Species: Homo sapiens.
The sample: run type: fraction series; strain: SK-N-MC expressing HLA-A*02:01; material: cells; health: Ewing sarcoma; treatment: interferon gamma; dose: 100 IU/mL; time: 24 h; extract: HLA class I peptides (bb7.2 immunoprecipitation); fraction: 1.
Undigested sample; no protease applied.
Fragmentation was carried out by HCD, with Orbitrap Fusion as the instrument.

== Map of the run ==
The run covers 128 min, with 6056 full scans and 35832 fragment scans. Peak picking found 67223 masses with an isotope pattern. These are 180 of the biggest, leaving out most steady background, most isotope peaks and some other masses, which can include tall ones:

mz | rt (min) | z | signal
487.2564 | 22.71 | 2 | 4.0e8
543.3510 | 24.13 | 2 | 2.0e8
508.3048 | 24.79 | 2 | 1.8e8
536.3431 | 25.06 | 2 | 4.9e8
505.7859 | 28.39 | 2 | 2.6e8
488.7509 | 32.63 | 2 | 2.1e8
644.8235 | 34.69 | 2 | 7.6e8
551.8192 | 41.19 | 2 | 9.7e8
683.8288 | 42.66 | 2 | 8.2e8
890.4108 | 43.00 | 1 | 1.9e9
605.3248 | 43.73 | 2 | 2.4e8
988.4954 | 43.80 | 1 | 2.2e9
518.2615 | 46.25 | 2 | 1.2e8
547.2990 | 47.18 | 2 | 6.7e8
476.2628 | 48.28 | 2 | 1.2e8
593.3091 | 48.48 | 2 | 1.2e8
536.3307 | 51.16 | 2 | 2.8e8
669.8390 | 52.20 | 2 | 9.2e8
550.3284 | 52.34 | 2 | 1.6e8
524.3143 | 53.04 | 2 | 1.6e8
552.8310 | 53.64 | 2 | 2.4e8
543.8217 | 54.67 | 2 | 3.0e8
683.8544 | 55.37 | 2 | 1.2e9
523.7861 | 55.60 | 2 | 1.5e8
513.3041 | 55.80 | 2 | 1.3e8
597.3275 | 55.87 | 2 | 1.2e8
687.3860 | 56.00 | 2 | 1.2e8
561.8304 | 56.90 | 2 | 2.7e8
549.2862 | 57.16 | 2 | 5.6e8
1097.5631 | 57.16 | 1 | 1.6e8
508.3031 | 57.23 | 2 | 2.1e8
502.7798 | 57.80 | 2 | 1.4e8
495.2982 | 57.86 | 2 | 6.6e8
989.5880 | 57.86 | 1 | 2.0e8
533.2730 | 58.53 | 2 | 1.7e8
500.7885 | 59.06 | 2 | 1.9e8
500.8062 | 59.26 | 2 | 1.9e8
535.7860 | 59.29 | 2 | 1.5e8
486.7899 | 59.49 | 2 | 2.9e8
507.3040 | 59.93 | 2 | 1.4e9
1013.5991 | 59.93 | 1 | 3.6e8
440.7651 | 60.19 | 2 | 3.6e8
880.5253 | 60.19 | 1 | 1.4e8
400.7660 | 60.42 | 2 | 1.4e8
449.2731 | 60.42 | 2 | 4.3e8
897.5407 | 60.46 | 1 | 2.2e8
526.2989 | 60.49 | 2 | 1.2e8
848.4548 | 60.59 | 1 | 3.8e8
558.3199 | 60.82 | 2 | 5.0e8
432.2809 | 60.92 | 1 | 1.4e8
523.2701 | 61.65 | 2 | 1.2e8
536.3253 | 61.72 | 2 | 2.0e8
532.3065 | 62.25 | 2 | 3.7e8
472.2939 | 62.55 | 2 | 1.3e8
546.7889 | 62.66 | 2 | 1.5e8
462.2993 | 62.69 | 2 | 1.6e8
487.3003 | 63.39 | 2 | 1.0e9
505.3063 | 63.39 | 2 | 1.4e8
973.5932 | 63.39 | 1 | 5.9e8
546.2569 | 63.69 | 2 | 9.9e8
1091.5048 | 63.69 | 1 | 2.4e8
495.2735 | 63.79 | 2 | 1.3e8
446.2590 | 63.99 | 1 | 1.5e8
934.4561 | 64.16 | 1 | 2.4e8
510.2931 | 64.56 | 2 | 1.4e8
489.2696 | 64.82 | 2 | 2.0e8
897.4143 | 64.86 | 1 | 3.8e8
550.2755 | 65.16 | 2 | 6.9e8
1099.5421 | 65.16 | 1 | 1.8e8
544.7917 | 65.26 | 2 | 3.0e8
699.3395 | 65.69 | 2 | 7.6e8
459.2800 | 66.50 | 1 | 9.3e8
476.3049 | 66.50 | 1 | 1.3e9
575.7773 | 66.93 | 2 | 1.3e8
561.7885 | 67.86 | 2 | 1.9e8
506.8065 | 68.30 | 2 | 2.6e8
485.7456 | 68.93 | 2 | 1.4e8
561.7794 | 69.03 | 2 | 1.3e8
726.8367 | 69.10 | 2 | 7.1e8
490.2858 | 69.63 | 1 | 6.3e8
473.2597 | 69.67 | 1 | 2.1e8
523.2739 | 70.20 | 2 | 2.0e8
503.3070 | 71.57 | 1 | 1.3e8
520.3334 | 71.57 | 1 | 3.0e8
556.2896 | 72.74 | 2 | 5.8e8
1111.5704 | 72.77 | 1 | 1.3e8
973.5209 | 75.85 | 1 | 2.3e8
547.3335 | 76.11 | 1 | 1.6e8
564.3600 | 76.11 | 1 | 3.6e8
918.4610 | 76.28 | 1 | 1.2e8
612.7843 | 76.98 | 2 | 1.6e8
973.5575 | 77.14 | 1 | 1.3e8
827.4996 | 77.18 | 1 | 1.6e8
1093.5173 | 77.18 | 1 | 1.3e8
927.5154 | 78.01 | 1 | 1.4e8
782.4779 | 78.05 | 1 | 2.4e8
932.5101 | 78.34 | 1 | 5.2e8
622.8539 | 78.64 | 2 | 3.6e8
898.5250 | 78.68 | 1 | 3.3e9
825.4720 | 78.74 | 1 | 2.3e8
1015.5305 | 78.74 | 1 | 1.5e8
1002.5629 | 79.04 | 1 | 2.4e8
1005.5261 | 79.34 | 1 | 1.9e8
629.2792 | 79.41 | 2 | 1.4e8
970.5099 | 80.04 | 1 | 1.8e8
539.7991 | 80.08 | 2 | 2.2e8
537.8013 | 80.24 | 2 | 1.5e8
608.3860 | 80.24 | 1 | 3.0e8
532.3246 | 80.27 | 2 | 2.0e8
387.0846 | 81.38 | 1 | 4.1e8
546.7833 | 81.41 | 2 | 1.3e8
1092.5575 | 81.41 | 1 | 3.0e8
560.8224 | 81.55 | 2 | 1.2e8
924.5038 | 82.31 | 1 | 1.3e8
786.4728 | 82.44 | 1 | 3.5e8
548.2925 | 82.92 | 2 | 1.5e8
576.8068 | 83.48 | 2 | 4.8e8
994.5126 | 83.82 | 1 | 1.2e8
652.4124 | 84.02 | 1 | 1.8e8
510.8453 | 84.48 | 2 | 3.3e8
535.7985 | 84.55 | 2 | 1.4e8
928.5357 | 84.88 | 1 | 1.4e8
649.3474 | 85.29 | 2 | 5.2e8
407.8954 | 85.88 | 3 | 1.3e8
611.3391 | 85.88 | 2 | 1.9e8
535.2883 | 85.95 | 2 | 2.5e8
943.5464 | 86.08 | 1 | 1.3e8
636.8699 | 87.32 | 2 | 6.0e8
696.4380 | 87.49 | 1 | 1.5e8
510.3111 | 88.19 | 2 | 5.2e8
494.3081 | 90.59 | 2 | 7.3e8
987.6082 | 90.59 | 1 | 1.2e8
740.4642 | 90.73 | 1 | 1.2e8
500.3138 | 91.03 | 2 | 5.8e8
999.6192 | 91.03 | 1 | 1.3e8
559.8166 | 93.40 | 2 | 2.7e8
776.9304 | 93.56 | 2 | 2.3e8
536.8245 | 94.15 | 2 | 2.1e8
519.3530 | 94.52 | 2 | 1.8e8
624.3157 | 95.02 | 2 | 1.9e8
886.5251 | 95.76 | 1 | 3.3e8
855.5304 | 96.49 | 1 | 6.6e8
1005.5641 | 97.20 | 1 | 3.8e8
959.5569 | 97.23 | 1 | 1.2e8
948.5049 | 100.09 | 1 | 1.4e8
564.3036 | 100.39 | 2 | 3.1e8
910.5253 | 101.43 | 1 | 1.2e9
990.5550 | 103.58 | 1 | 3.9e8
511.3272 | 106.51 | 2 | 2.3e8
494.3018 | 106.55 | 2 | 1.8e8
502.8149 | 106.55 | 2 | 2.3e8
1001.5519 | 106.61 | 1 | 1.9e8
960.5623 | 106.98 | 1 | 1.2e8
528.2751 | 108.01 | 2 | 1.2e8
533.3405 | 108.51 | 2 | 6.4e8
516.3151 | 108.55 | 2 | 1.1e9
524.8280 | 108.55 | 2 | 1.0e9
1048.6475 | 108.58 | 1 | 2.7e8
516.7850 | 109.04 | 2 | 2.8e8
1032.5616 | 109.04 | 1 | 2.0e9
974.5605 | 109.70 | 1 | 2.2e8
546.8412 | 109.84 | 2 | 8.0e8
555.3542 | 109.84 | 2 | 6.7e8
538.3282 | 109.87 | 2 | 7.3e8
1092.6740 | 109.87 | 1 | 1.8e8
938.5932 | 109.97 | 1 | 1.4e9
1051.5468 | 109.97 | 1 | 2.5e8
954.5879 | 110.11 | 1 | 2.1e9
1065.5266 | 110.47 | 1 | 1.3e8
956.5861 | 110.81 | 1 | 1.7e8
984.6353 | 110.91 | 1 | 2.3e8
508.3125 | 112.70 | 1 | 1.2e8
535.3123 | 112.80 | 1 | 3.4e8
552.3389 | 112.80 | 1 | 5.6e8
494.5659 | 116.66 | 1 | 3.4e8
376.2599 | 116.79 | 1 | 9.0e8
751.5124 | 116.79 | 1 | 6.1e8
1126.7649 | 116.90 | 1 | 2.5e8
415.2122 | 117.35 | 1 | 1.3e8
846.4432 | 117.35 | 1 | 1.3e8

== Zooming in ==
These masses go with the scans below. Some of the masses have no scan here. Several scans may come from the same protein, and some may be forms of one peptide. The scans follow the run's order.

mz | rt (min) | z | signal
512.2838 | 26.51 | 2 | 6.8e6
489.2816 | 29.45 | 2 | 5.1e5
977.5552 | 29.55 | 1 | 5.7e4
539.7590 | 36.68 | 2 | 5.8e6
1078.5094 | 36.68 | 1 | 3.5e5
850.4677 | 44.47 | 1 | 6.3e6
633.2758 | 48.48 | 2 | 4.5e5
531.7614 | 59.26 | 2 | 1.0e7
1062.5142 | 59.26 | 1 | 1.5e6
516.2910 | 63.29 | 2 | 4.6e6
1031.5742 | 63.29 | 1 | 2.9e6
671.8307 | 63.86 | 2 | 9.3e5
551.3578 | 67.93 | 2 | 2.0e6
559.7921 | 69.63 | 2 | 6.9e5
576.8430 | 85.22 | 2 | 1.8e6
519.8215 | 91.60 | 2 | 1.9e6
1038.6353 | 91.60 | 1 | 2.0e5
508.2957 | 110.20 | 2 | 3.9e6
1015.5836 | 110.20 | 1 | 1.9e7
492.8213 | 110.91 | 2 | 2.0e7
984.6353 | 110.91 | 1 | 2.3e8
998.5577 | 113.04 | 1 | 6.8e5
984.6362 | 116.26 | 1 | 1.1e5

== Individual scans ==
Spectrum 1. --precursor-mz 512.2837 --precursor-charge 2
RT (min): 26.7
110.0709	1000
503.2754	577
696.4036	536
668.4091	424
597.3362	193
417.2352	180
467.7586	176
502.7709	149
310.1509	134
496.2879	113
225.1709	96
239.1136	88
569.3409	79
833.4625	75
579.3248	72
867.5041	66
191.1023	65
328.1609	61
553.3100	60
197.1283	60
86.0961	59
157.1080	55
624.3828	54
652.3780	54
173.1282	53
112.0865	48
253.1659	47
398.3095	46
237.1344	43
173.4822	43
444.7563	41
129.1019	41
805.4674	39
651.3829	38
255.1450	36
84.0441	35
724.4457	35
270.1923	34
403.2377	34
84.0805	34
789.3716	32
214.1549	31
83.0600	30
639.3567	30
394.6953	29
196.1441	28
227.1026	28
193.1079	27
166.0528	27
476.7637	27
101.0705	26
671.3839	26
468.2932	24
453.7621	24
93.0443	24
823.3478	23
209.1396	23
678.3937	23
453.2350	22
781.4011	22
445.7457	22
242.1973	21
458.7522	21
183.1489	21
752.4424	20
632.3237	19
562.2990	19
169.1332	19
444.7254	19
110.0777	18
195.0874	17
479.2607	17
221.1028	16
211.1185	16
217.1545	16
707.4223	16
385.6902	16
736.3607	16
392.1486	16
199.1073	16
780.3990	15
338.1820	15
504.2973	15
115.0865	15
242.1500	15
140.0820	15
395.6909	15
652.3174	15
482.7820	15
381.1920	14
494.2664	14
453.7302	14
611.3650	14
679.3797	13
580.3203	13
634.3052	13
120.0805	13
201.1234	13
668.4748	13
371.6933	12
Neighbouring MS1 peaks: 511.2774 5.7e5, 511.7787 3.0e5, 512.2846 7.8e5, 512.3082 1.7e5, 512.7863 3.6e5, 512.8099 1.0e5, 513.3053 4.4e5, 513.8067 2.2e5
Interpretation: RLPETVHTA (prob. 99%)
Matched peaks:
110.0709  H immonium
503.2754  precursor-H2O++
696.4036  b6
668.4091  a6
597.3362  b5
417.2352  b7++
467.7586  b8++
310.1509  y3-H2O
496.2879  b4
239.1136  int. HT
569.3409  a5
833.4625  b7
579.3248  b5-H2O
191.1023  y2
328.1609  y3
86.0961  L/I immonium
173.1282  int. TV-CO
112.0865  R-NH3 immonium
253.1659  b2-NH3
237.1344  int. VH
805.4674  a7
84.0441  E-H2O immonium
270.1923  b2
227.1026  int. PE
468.2932  a4
209.1396  int. VH-CO
678.3937  b6-H2O
242.1973  a2
458.7522  b8-H2O++
479.2607  b4-NH3
221.1028  int. HT-H2O
211.1185  int. HT-CO
736.3607  y7-H2O
199.1073  int. PE-CO
338.1820  int. TVH
679.3797  b6-NH3
201.1234  int. TV

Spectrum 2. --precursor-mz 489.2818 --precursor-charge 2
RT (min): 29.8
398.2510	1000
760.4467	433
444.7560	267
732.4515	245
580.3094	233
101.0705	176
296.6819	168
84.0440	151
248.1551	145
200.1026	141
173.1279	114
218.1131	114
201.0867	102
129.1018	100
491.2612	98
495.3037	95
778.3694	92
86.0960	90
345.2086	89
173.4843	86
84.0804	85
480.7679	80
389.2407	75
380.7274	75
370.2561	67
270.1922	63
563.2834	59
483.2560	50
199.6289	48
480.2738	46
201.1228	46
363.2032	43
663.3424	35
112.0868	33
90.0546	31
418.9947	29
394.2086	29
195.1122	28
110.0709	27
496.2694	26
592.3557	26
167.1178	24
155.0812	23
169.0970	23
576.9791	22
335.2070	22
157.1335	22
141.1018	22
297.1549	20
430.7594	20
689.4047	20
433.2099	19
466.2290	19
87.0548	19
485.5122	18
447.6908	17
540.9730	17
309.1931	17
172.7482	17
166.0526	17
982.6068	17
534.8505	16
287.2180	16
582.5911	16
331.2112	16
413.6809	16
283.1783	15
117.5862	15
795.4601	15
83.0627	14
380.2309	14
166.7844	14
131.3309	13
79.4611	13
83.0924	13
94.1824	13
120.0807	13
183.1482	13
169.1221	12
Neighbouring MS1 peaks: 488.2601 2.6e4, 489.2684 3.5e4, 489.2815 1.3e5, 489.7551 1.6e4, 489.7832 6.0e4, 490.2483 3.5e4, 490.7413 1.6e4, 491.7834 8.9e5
Interpretation: RLQPPPAQA (prob. 99%)
Matched peaks:
398.2510  b3
760.4467  b7
444.7560  b8++
732.4515  a7
580.3094  y6
101.0705  Q immonium
296.6819  b5++
84.0440  Q-NH3 immonium
248.1551  b4++
200.1026  y2-H2O
218.1131  y2
201.0867  y2-NH3
491.2612  int. PPPAQ
495.3037  b4
86.0960  L/I immonium
345.2086  b6++
480.7679  precursor-NH3++
380.7274  b7++
370.2561  a3
270.1922  b2
563.2834  y6-NH3
483.2560  y5
480.2738  precursor-H2O++
363.2032  int. PPPA
112.0868  R-NH3 immonium
90.0546  y1
394.2086  int. PPAQ
195.1122  int. PP
592.3557  b5
167.1178  int. PP-CO
169.0970  int. PA
141.1018  int. PA-CO
297.1549  int. PAQ
689.4047  b6
466.2290  y5-NH3

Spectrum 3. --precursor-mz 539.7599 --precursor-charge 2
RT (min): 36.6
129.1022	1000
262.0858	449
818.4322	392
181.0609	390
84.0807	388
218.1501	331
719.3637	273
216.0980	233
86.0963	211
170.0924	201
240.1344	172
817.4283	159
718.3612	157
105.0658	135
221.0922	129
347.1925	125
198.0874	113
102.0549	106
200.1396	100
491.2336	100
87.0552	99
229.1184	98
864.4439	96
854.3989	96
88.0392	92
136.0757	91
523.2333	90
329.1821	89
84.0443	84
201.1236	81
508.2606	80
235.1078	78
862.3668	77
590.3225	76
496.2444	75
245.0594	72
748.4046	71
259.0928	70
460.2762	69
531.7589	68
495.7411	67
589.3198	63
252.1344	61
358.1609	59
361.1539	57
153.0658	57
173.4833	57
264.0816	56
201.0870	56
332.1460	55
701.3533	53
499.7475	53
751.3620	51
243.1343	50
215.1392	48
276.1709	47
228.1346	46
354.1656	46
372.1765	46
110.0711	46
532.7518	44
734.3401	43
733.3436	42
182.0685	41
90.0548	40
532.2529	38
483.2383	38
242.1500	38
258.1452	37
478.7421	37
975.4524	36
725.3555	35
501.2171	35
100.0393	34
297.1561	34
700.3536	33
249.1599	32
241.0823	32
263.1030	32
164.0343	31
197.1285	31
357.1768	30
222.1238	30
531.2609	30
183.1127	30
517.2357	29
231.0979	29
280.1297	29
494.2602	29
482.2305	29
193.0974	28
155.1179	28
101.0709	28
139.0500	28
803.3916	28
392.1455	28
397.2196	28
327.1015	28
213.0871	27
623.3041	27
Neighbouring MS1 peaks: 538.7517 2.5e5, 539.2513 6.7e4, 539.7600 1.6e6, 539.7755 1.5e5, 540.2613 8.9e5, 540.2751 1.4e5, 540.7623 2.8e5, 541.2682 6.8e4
Interpretation: NM(+15.99)VEELEKA (prob. 99%)
Matched peaks:
262.0858  b2
84.0807  K-NH3 immonium
218.1501  y2
86.0963  L/I immonium
817.4283  y7
718.3612  y6
347.1925  y3
198.0874  b2-CH4SO
102.0549  E immonium
200.1396  y2-H2O
87.0552  a1
329.1821  y3-H2O
84.0443  E-H2O immonium
201.1236  y2-NH3
245.0594  b2-NH3
460.2762  y4
589.3198  y5
358.1609  int. VEE
361.1539  b3
354.1656  int. EEL-H2O
372.1765  int. EEL
90.0548  y1
501.2171  int. EELE
297.1561  b3-CH4SO
700.3536  y6-H2O
Looks chimeric with: SQIQEFKEA [z=2] - b2 216.0980, y4 494.2602, y5 623.3041, y6 751.3620, y7 864.4439

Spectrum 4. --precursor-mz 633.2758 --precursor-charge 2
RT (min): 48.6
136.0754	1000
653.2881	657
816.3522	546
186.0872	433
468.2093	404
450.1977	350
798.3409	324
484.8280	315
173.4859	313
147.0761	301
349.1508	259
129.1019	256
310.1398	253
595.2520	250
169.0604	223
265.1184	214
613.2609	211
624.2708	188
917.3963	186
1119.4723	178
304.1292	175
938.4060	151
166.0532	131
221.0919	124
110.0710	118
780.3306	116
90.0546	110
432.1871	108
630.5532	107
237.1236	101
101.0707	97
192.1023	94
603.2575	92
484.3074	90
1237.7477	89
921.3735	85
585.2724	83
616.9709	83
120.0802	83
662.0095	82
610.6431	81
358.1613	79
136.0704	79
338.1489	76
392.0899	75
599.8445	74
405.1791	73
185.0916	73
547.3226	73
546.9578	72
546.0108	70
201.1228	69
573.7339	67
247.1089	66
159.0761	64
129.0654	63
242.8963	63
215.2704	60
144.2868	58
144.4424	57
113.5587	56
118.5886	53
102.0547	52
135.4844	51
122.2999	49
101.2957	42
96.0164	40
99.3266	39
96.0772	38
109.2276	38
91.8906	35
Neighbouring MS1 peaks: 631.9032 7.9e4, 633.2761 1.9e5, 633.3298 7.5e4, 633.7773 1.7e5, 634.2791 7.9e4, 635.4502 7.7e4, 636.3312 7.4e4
Interpretation: GQYTYGQGTYGA (prob. 99%)
Matched peaks:
136.0754  Y immonium
653.2881  y7
816.3522  y8
186.0872  b2
468.2093  y5
450.1977  b4
798.3409  b7
147.0761  y2
349.1508  b3
310.1398  y3
595.2520  b5-H2O
169.0604  b2-NH3
265.1184  int. YT
613.2609  b5
624.2708  precursor-H2O++
917.3963  y9
1119.4723  b10
938.4060  b9-H2O
221.0919  int. YG
780.3306  b7-H2O
90.0546  y1
432.1871  b4-H2O
237.1236  int. YT-CO
101.0707  Q immonium
247.1089  int. YT-H2O
159.0761  int. GT
129.0654  y2-H2O

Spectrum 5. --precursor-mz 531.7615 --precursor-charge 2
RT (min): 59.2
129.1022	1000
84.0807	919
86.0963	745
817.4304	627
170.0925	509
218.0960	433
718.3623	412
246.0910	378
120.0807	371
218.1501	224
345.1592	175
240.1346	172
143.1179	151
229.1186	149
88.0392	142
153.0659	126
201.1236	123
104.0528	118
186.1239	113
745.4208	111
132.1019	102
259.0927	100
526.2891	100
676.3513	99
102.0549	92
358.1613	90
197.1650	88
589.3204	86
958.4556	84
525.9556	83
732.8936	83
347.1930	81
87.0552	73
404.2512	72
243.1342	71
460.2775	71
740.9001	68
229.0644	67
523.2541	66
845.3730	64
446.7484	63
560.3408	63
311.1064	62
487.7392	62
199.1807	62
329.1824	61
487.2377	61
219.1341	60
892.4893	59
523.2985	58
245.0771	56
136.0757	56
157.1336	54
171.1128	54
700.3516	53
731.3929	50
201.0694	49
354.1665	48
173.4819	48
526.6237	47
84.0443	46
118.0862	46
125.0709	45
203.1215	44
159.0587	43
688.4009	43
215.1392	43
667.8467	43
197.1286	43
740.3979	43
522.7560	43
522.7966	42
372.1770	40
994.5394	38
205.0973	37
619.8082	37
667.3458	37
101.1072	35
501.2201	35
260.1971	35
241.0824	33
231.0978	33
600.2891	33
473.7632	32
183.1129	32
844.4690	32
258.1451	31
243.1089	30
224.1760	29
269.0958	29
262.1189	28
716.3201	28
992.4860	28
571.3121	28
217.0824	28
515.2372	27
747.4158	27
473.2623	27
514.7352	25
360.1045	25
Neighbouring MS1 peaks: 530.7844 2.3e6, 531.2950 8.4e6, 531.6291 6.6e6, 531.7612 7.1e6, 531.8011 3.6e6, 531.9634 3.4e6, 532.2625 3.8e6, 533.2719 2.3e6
Against scan 3, the neutral mass is about 16.00 Da lighter. The peaks in common include scan 3's y2, y3, y4, y5, y6 and y7. Shifted by that mass: that scan's b2 to 246.0910, b3 to 345.1592.
Interpretation: NMVEELEKA (prob. 99%)
Matched peaks:
84.0807  K-NH3 immonium
86.0963  L/I immonium
817.4304  y7
218.0960  a2
718.3623  y6
246.0910  b2
218.1501  y2
345.1592  b3
201.1236  y2-NH3
104.0528  M immonium
102.0549  E immonium
358.1613  int. VEE
589.3204  y5
347.1930  y3
87.0552  a1
460.2775  y4
229.0644  b2-NH3
845.3730  b7
487.7392  b8++ M+1
329.1824  y3-H2O
487.2377  b8++
700.3516  y6-H2O
354.1665  int. EEL-H2O
84.0443  E-H2O immonium
522.7560  precursor-H2O++
372.1770  int. EEL
101.1072  K immonium
501.2201  int. EELE
571.3121  y5-H2O

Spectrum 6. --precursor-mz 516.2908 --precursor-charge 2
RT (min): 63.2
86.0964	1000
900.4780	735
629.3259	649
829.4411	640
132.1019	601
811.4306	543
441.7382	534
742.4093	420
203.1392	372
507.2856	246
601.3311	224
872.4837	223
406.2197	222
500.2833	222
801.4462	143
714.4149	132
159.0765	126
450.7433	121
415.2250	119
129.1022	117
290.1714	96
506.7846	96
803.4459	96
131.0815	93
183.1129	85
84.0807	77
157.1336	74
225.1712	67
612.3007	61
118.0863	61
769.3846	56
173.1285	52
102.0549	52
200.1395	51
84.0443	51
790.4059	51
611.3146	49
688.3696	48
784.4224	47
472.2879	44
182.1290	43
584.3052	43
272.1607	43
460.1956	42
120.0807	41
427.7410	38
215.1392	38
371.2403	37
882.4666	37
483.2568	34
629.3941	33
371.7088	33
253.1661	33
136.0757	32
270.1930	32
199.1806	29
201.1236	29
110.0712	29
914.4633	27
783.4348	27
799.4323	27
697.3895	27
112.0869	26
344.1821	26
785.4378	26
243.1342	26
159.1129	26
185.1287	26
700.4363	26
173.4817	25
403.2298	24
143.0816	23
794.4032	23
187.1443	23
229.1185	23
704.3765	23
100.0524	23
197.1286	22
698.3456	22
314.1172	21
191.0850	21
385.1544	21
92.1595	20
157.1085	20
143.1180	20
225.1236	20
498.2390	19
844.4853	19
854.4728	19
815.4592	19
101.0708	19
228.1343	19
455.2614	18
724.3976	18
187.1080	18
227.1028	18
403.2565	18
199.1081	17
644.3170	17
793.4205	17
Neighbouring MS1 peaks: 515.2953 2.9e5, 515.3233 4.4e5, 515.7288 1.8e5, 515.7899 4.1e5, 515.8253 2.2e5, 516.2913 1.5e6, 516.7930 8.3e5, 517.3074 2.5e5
Interpretation: RLTEELSAL (prob. 99%)
Matched peaks:
86.0964  L/I immonium
900.4780  b8
629.3259  b5
829.4411  b7
132.1019  y1
811.4306  b7-H2O
441.7382  b8-H2O++
742.4093  b6
203.1392  y2
507.2856  precursor-H2O++
601.3311  a5
872.4837  a8
406.2197  b7-H2O++
500.2833  b4
801.4462  a7
714.4149  a6
159.0765  int. SA
450.7433  b8++
415.2250  b7++
290.1714  y3
131.0815  int. SA-CO
183.1129  int. LS-H2O
612.3007  b5-NH3
173.1285  int. LS-CO
102.0549  E immonium
84.0443  E-H2O immonium
611.3146  b5-H2O
472.2879  a4
272.1607  y3-H2O
215.1392  int. LT
371.2403  b3
882.4666  b8-H2O
483.2568  b4-NH3
371.7088  b6++
253.1661  b2-NH3
270.1930  b2
201.1236  int. LS
112.0869  R-NH3 immonium
344.1821  int. LTE
243.1342  int. EL
185.1287  y2-H2O
187.1443  int. LT-CO
197.1286  int. LT-H2O
225.1236  int. EL-H2O
724.3976  b6-H2O
403.2565  y4

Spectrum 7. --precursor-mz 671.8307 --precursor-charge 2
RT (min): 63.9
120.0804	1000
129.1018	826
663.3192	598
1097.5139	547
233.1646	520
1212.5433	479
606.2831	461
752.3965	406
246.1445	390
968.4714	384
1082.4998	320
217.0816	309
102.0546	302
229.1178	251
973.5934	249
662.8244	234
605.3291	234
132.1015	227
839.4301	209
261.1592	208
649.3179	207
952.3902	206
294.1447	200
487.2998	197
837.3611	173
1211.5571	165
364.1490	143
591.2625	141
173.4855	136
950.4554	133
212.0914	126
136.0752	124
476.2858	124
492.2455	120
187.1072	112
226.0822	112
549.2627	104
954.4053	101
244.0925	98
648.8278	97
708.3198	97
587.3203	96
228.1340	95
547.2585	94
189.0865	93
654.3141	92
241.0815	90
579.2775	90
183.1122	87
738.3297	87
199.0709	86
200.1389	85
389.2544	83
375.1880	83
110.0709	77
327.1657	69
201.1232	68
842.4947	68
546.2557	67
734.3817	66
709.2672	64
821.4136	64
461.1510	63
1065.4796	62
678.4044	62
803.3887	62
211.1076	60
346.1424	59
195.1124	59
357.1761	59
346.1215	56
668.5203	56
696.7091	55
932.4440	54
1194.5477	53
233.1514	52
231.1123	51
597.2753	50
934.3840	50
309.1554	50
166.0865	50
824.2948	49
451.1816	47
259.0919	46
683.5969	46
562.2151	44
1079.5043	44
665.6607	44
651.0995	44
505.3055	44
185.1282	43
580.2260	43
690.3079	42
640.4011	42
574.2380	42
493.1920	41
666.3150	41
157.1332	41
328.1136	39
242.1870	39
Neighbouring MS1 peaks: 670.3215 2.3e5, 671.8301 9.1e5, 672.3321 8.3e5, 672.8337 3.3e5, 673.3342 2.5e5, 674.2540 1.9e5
Interpretation: FLKSEFSEENI (prob. 50%); alternatively FLKSEFSEENL (prob. 50%)
Leucine and isoleucine cannot be told apart here.
Matched peaks (best match):
120.0804  F immonium
663.3192  precursor-NH3++
1097.5139  b9
233.1646  a2
606.2831  b10++
752.3965  b6
246.1445  y2
968.4714  b8
1082.4998  y9
217.0816  int. SE
102.0546  E immonium
229.1178  y2-NH3
662.8244  precursor-H2O++
605.3291  b5
132.1015  y1
839.4301  b7
261.1592  b2
1211.5571  b10
364.1490  int. SEF
591.2625  y5
950.4554  b8-H2O
476.2858  b4
492.2455  int. KSEF
226.0822  int. EN-H2O
549.2627  b9++
954.4053  y8
244.0925  int. EN
587.3203  b5-H2O
228.1340  y2-H2O
189.0865  int. SE-CO
241.0815  int. EE-H2O
738.3297  y6
199.0709  int. SE-H2O
389.2544  b3
375.1880  y3
734.3817  b6-H2O
821.4136  b7-H2O
1065.4796  y9-NH3
346.1424  int. SEF-H2O
357.1761  y3-H2O
346.1215  int. SEE
597.2753  b10-H2O++
451.1816  int. SEFS
259.0919  int. EE
1079.5043  b9-H2O
574.2380  y5-NH3
493.1920  int. EFSE
328.1136  int. SEE-H2O
242.1870  int. LK

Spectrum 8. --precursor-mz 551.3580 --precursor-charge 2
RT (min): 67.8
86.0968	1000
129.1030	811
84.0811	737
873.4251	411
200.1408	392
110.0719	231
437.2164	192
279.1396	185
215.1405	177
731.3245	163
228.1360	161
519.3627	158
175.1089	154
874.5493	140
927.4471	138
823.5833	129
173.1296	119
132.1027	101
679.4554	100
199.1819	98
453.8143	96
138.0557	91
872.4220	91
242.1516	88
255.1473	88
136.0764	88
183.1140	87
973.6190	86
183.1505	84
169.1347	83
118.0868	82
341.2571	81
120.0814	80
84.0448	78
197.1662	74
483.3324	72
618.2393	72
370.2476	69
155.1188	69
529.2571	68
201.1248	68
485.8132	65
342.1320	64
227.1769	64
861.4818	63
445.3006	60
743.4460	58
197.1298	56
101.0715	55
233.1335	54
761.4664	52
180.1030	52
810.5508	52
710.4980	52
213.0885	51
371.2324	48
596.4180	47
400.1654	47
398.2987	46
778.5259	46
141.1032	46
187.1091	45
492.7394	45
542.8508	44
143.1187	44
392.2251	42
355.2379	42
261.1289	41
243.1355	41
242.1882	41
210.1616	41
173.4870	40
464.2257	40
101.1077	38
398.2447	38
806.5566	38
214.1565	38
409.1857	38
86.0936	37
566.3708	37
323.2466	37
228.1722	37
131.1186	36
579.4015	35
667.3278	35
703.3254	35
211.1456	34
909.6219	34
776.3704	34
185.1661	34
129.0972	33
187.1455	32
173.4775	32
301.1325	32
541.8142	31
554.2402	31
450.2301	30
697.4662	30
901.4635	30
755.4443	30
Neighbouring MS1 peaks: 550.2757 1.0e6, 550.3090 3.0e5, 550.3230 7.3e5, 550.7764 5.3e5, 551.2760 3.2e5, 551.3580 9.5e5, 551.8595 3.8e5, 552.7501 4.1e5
Interpretation: KVLKQLLM(+15.99)L (prob. 99%)
Matched peaks:
86.0968  L/I immonium
84.0811  K-NH3 immonium
279.1396  y2
215.1405  y2-CH4SO
519.3627  precursor-CH4SO++
874.5493  y7
823.5833  b7
132.1027  y1
973.6190  y8
341.2571  b3
84.0448  Q-NH3 immonium
483.3324  int. LKQL
370.2476  int. LKQ
485.8132  b8++
101.0715  Q immonium
761.4664  y6
810.5508  y7-CH4SO
710.4980  b6
542.8508  precursor-NH3++
392.2251  y3
355.2379  int. QLL
261.1289  y2-H2O
210.1616  b2-H2O
101.1077  a1
806.5566  b7-NH3
323.2466  b3-H2O
228.1722  b2
579.4015  b5-H2O
211.1456  b2-NH3
909.6219  y8-CH4SO
697.4662  y6-CH4SO

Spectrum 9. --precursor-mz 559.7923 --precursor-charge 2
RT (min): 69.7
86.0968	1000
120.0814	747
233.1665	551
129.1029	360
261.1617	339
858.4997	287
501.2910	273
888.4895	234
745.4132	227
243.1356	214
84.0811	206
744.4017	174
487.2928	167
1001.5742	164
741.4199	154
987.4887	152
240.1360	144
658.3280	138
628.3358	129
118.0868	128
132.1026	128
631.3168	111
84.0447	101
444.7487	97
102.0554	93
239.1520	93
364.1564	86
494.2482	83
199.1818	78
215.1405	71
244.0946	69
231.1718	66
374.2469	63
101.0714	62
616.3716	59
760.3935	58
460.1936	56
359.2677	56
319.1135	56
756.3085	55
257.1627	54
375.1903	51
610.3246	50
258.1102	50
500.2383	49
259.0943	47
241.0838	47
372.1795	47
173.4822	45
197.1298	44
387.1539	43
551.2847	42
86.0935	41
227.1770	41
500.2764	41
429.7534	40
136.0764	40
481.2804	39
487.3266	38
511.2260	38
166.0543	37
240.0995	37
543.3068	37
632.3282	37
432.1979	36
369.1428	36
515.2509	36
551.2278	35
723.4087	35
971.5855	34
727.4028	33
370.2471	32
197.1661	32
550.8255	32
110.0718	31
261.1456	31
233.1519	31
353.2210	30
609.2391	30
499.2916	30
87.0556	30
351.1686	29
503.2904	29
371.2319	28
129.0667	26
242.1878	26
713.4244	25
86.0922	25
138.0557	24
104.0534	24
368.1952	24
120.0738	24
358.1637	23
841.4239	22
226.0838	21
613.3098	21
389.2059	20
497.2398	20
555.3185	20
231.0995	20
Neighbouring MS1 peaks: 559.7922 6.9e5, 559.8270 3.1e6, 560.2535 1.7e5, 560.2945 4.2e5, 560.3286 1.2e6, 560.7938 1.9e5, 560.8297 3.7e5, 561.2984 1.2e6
Interpretation: KLEEMINEL (prob. 99%)
Matched peaks:
86.0968  L/I immonium
243.1356  y2-H2O
84.0811  K-NH3 immonium
744.4017  b6
987.4887  b8
132.1026  y1
631.3168  b5
84.0447  E-H2O immonium
102.0554  E immonium
494.2482  b8++
375.1903  y3
372.1795  int. LEE
551.2847  precursor-NH3++
500.2764  b4
261.1456  y2
353.2210  b3-H2O
87.0556  N immonium
371.2319  b3
242.1878  b2
104.0534  M immonium
358.1637  y3-NH3
841.4239  b7-NH3
613.3098  b5-H2O
Looks chimeric with: FLIEEQKIV [z=2] - y1 118.0868, y2 231.1718, b2 261.1617, y3 359.2677, b3 374.2469, y4 487.3266, b4 503.2904, y5 616.3716, y6 745.4132, b6 760.3935, y7 858.4997, b7 888.4895, y8 971.5855, b8 1001.5742

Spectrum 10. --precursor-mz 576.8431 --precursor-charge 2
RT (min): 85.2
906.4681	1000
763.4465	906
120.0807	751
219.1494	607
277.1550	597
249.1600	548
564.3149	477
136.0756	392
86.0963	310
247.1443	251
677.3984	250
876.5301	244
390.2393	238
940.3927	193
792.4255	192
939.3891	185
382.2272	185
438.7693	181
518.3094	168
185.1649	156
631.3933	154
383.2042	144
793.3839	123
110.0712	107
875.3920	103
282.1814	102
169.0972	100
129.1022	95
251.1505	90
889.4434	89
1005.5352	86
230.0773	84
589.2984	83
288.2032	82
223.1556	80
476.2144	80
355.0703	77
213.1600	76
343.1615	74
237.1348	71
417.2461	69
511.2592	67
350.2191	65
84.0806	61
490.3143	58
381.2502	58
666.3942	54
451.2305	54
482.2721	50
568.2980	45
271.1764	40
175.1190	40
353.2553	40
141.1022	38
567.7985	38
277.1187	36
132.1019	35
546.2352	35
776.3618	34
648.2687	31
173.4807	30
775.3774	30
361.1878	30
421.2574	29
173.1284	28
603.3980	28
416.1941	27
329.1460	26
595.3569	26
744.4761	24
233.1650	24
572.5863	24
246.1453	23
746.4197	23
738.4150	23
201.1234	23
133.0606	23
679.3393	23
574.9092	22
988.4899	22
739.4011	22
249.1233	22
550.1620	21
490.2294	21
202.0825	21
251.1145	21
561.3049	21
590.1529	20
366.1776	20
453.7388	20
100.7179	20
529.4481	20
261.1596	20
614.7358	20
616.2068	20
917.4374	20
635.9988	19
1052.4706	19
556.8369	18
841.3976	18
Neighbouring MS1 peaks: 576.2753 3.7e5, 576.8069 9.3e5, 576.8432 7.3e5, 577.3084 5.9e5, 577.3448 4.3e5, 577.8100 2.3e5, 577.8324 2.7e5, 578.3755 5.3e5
Interpretation: YLLPAIVHIN (prob. 99%)
Matched peaks:
763.4465  y7
277.1550  b2
249.1600  a2
136.0756  Y immonium
86.0963  L/I immonium
876.5301  y8
390.2393  b3
382.2272  y7++
438.7693  y8++
518.3094  int. PAIVH
631.3933  int. PAIVHI
383.2042  y3
110.0712  H immonium
282.1814  int. LPA
350.2191  int. IVH
381.2502  int. PAIV
666.3942  y6
482.2721  y4
421.2574  int. AIVH
595.3569  y5
246.1453  y2
746.4197  y7-NH3
133.0606  y1
366.1776  y3-NH3
Looks chimeric with: FVNDIFERI [z=2] - y1 132.1019, b2 247.1443, y2 288.2032, b3 361.1878, y3 417.2461, b4 476.2144, y4 564.3149, b5 589.2984, y5 677.3984, y6 792.4255, y7 906.4681, y8 1005.5352

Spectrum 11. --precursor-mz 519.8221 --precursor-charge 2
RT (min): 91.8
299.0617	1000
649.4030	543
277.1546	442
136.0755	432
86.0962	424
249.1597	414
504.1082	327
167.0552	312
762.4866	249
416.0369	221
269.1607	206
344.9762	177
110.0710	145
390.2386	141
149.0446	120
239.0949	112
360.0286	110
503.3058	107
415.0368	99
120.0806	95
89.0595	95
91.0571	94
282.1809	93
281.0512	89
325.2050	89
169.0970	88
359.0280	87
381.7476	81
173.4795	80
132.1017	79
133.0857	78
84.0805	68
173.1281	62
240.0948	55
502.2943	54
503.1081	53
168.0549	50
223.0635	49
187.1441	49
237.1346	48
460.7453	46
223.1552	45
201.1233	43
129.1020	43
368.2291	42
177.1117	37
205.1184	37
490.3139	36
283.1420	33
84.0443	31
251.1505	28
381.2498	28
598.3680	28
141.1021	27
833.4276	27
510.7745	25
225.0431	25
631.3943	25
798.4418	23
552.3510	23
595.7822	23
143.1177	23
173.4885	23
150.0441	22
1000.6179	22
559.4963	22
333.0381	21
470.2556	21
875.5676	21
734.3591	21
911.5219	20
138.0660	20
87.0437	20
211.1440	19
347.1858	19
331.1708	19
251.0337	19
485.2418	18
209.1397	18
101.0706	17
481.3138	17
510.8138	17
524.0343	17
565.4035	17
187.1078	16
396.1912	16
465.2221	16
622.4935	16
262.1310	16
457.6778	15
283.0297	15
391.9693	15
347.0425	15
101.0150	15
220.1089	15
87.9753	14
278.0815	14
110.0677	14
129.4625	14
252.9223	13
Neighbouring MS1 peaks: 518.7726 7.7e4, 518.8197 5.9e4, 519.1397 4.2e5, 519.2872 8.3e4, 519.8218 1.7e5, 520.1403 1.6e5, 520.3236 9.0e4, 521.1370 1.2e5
Against scan 10, the neutral mass is about 114.04 Da lighter. The peaks in common include scan 10's b2 and b3. Shifted by that mass: scan 10's y2 to 132.1017 (y1 here), y3 to 269.1607 (y2 here), y4 to 368.2291 (y3 here), y5 to 481.3138 (y4 here), y6 to 552.3510 (y5 here).
Interpretation: YLLPAIVHI (prob. 99%)
Matched peaks:
649.4030  y6
277.1546  b2
136.0755  Y immonium
86.0962  L/I immonium
249.1597  a2
762.4866  y7
269.1607  y2
110.0710  H immonium
390.2386  b3
282.1809  int. LPA
325.2050  y6++
381.7476  y7++
132.1017  y1
368.2291  y3
251.1505  y2-H2O
381.2498  int. PAIV
552.3510  y5
875.5676  y8
481.3138  y4
510.8138  precursor-H2O++

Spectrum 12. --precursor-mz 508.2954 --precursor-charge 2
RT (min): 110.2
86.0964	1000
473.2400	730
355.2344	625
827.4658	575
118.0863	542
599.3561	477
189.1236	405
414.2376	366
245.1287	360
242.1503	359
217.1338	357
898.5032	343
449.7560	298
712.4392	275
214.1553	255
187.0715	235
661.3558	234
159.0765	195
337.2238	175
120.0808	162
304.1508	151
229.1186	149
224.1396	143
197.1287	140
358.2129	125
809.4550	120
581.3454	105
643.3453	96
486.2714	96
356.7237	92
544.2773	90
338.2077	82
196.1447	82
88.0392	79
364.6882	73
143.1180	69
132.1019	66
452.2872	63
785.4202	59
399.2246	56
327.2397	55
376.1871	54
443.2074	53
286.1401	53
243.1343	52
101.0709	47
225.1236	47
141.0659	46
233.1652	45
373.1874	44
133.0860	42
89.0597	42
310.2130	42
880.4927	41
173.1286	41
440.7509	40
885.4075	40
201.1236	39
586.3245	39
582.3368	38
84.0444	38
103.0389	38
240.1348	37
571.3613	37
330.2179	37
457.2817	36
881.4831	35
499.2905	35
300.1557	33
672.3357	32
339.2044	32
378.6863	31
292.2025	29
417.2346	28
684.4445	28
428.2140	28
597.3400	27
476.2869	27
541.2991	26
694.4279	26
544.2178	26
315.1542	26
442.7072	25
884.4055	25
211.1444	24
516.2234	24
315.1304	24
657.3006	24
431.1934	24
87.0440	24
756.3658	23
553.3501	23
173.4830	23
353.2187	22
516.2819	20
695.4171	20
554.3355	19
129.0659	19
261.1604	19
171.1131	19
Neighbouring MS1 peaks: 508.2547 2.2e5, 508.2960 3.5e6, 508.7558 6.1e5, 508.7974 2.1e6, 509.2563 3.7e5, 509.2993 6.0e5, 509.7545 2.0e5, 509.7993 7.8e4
Interpretation: QLIPFIDAV (prob. 99%)
Matched peaks:
86.0964  L/I immonium
473.2400  int. PFID
355.2344  b3
827.4658  b7
118.0863  y1
599.3561  b5
189.1236  y2
245.1287  int. PF
242.1503  b2
217.1338  int. PF-CO
898.5032  b8
712.4392  b6
214.1553  a2
187.0715  int. DA
661.3558  y6
159.0765  int. DA-CO
337.2238  b3-H2O
120.0808  F immonium
304.1508  y3
229.1186  int. ID
224.1396  b2-H2O
358.2129  int. IPF
809.4550  b7-H2O
581.3454  b5-H2O
643.3453  y6-H2O
544.2773  int. PFIDA
338.2077  b3-NH3
88.0392  D immonium
452.2872  b4
399.2246  y4-H2O
327.2397  a3
376.1871  int. FID
286.1401  y3-H2O
101.0709  a1
225.1236  b2-NH3
233.1652  int. FI-CO
880.4927  b8-H2O
201.1236  int. ID-CO
84.0444  Q-NH3 immonium
571.3613  a5
881.4831  b8-NH3
499.2905  precursor-H2O++
300.1557  int. IDA
417.2346  y4
684.4445  a6
694.4279  b6-H2O
211.1444  int. IP
695.4171  b6-NH3
261.1604  int. FI
171.1131  y2-H2O

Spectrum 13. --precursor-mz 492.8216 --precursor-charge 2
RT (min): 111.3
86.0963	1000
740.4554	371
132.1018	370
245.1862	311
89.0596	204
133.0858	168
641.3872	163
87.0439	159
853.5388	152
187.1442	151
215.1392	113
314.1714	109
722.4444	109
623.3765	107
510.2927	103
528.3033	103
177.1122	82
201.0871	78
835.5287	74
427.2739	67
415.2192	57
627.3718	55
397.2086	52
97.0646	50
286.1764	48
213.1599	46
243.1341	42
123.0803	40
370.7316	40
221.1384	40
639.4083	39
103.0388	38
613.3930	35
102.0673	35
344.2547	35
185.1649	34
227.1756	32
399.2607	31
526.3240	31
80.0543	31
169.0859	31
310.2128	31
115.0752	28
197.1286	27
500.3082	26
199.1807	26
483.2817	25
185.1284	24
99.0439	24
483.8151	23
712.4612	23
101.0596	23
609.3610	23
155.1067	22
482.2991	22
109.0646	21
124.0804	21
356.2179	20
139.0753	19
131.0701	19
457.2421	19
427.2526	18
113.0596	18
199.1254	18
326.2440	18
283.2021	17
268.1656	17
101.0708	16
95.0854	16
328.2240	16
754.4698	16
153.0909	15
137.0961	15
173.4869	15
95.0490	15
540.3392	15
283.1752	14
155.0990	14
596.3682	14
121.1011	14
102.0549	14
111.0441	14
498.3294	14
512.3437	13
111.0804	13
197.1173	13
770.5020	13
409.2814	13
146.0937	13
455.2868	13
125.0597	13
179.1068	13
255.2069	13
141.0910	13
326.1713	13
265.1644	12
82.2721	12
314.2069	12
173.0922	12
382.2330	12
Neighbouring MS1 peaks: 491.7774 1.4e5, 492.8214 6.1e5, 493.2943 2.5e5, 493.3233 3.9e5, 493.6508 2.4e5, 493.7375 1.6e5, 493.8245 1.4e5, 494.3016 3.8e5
Interpretation: TLAELLVLL (prob. 99%)
Matched peaks:
86.0963  L/I immonium
740.4554  b7
132.1018  y1
245.1862  y2
641.3872  b6
853.5388  b8
187.1442  a2
215.1392  b2
314.1714  int. LAE
722.4444  b7-H2O
623.3765  b6-H2O
510.2927  b5-H2O
528.3033  b5
201.0871  int. AE
835.5287  b8-H2O
415.2192  b4
397.2086  b4-H2O
286.1764  b3
213.1599  int. LV
243.1341  int. EL
613.3930  a6
344.2547  y3
185.1649  int. LV-CO
227.1756  y2-H2O
197.1286  b2-H2O
500.3082  a5
185.1284  int. LA
483.8151  precursor-H2O++
712.4612  a7
356.2179  int. ELL
427.2526  int. LAEL
326.2440  y3-H2O
268.1656  b3-H2O
102.0549  E immonium
770.5020  y7
455.2868  int. ELLV
173.0922  int. AE-CO

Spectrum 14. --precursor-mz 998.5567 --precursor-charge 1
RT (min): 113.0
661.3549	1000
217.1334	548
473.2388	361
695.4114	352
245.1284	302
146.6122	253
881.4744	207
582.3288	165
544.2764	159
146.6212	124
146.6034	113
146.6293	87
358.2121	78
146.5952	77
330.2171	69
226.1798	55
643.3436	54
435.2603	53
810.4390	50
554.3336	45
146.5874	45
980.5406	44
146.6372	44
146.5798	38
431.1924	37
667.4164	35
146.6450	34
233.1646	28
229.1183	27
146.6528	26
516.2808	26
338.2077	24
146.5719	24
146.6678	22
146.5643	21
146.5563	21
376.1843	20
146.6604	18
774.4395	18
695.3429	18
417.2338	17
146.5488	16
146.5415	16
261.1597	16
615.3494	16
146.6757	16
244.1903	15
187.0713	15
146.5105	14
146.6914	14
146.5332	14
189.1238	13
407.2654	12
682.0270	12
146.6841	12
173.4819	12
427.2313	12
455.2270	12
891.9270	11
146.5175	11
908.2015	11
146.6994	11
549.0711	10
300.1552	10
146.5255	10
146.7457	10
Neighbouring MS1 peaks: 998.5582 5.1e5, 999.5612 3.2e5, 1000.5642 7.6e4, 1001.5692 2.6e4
Relative to scan 12, this peptide measures about 17.03 Da lighter. Recurring here: that scan's y2, y4 and y6. Shifted by that mass: that scan's b3 to 338.2077, b4 to 435.2603, b5 to 582.3288, b6 to 695.4114, b7 to 810.4390.
Interpretation: (-17.03)-QLIPFIDAV (prob. 99%)
Matched peaks:
661.3549  y6
473.2388  int. PFID
695.4114  b6
881.4744  b8
582.3288  b5
544.2764  int. PFIDA
358.2121  int. IPF
643.3436  y6-H2O
435.2603  b4
810.4390  b7
554.3336  a5
980.5406  precursor-H2O
667.4164  a6
338.2077  b3
376.1843  int. FID
774.4395  y7
417.2338  y4
189.1238  y2
407.2654  a4
300.1552  int. IDA

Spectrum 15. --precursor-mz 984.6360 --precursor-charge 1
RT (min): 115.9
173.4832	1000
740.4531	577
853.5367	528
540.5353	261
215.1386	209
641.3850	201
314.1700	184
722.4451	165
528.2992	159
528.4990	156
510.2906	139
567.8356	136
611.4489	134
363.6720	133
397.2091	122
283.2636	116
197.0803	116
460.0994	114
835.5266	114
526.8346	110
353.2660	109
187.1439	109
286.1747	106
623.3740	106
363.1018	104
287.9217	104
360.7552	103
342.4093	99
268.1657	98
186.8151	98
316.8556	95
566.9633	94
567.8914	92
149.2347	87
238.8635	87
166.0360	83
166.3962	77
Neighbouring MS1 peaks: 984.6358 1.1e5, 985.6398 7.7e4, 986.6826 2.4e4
The same neutral mass as scan 13, in a different charge state, but 5 min later. The peaks in common include that scan's b2, b3, b5, b6, b7 and b8.
Interpretation: TLAELLVLL (prob. 99%)
Matched peaks:
740.4531  b7
853.5367  b8
215.1386  b2
641.3850  b6
314.1700  int. LAE
722.4451  b7-H2O
528.2992  b5
510.2906  b5-H2O
397.2091  b4-H2O
835.5266  b8-H2O
187.1439  a2
286.1747  b3
623.3740  b6-H2O

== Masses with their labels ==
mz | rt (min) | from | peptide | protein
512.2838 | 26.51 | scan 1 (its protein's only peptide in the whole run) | RLPETVHTA | TNPO3 (rests on one peptide)
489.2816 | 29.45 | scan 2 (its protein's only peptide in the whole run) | RLQPPPAQA | IER2 (rests on one peptide)
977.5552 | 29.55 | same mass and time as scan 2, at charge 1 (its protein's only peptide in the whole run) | RLQPPPAQA | IER2 (rests on one peptide)
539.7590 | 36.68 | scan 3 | NM(+15.99)VEELEKA | KARS1
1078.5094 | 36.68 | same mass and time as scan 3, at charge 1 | NM(+15.99)VEELEKA | KARS1
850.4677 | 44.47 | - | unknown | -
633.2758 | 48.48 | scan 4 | GQYTYGQGTYGA | DDX17
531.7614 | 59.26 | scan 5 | NMVEELEKA | KARS1
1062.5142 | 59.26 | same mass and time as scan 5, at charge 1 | NMVEELEKA | KARS1
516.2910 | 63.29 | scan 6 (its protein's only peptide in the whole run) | RLTEELSAL | SCLT1 (rests on one peptide)
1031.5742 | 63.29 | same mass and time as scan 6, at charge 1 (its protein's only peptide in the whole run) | RLTEELSAL | SCLT1 (rests on one peptide)
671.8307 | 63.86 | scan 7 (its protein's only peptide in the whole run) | FLKSEFSEENI (I or L uncertain) | RGS1 (or a close relative) (rests on one peptide)
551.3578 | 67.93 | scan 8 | KVLKQLLM(+15.99)L | AP2S1
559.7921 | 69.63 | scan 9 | KLEEMINEL | TMED2
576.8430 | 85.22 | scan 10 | YLLPAIVHIN | DDX17 (or a close relative)
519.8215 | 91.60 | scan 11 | YLLPAIVHI | DDX17 (or a close relative)
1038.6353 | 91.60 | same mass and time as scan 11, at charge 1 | YLLPAIVHI | DDX17 (or a close relative)
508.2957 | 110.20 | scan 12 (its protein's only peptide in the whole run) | QLIPFIDAV | LTN1 (rests on one peptide)
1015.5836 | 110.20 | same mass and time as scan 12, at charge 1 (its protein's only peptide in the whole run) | QLIPFIDAV | LTN1 (rests on one peptide)
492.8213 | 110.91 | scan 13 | TLAELLVLL | TMED2
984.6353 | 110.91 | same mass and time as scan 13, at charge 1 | TLAELLVLL | TMED2
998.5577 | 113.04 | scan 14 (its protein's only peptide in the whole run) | (-17.03)-QLIPFIDAV | LTN1 (rests on one peptide)
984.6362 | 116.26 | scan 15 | TLAELLVLL | TMED2

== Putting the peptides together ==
- Scans 4, 10 and 11: 3 peptides of Probable ATP-dependent RNA helicase DDX17 (DDX17, Q92841). These scans cover residues 225-234 and 631-642 of its 729 residues. 2 of the peptides could also come from a close relative.
- Scans 9, 13 and 15: 2 peptides of Transmembrane emp24 domain-containing protein 2 (TMED2, Q15363). These scans cover residues 3-11 and 129-137 of its 201 residues.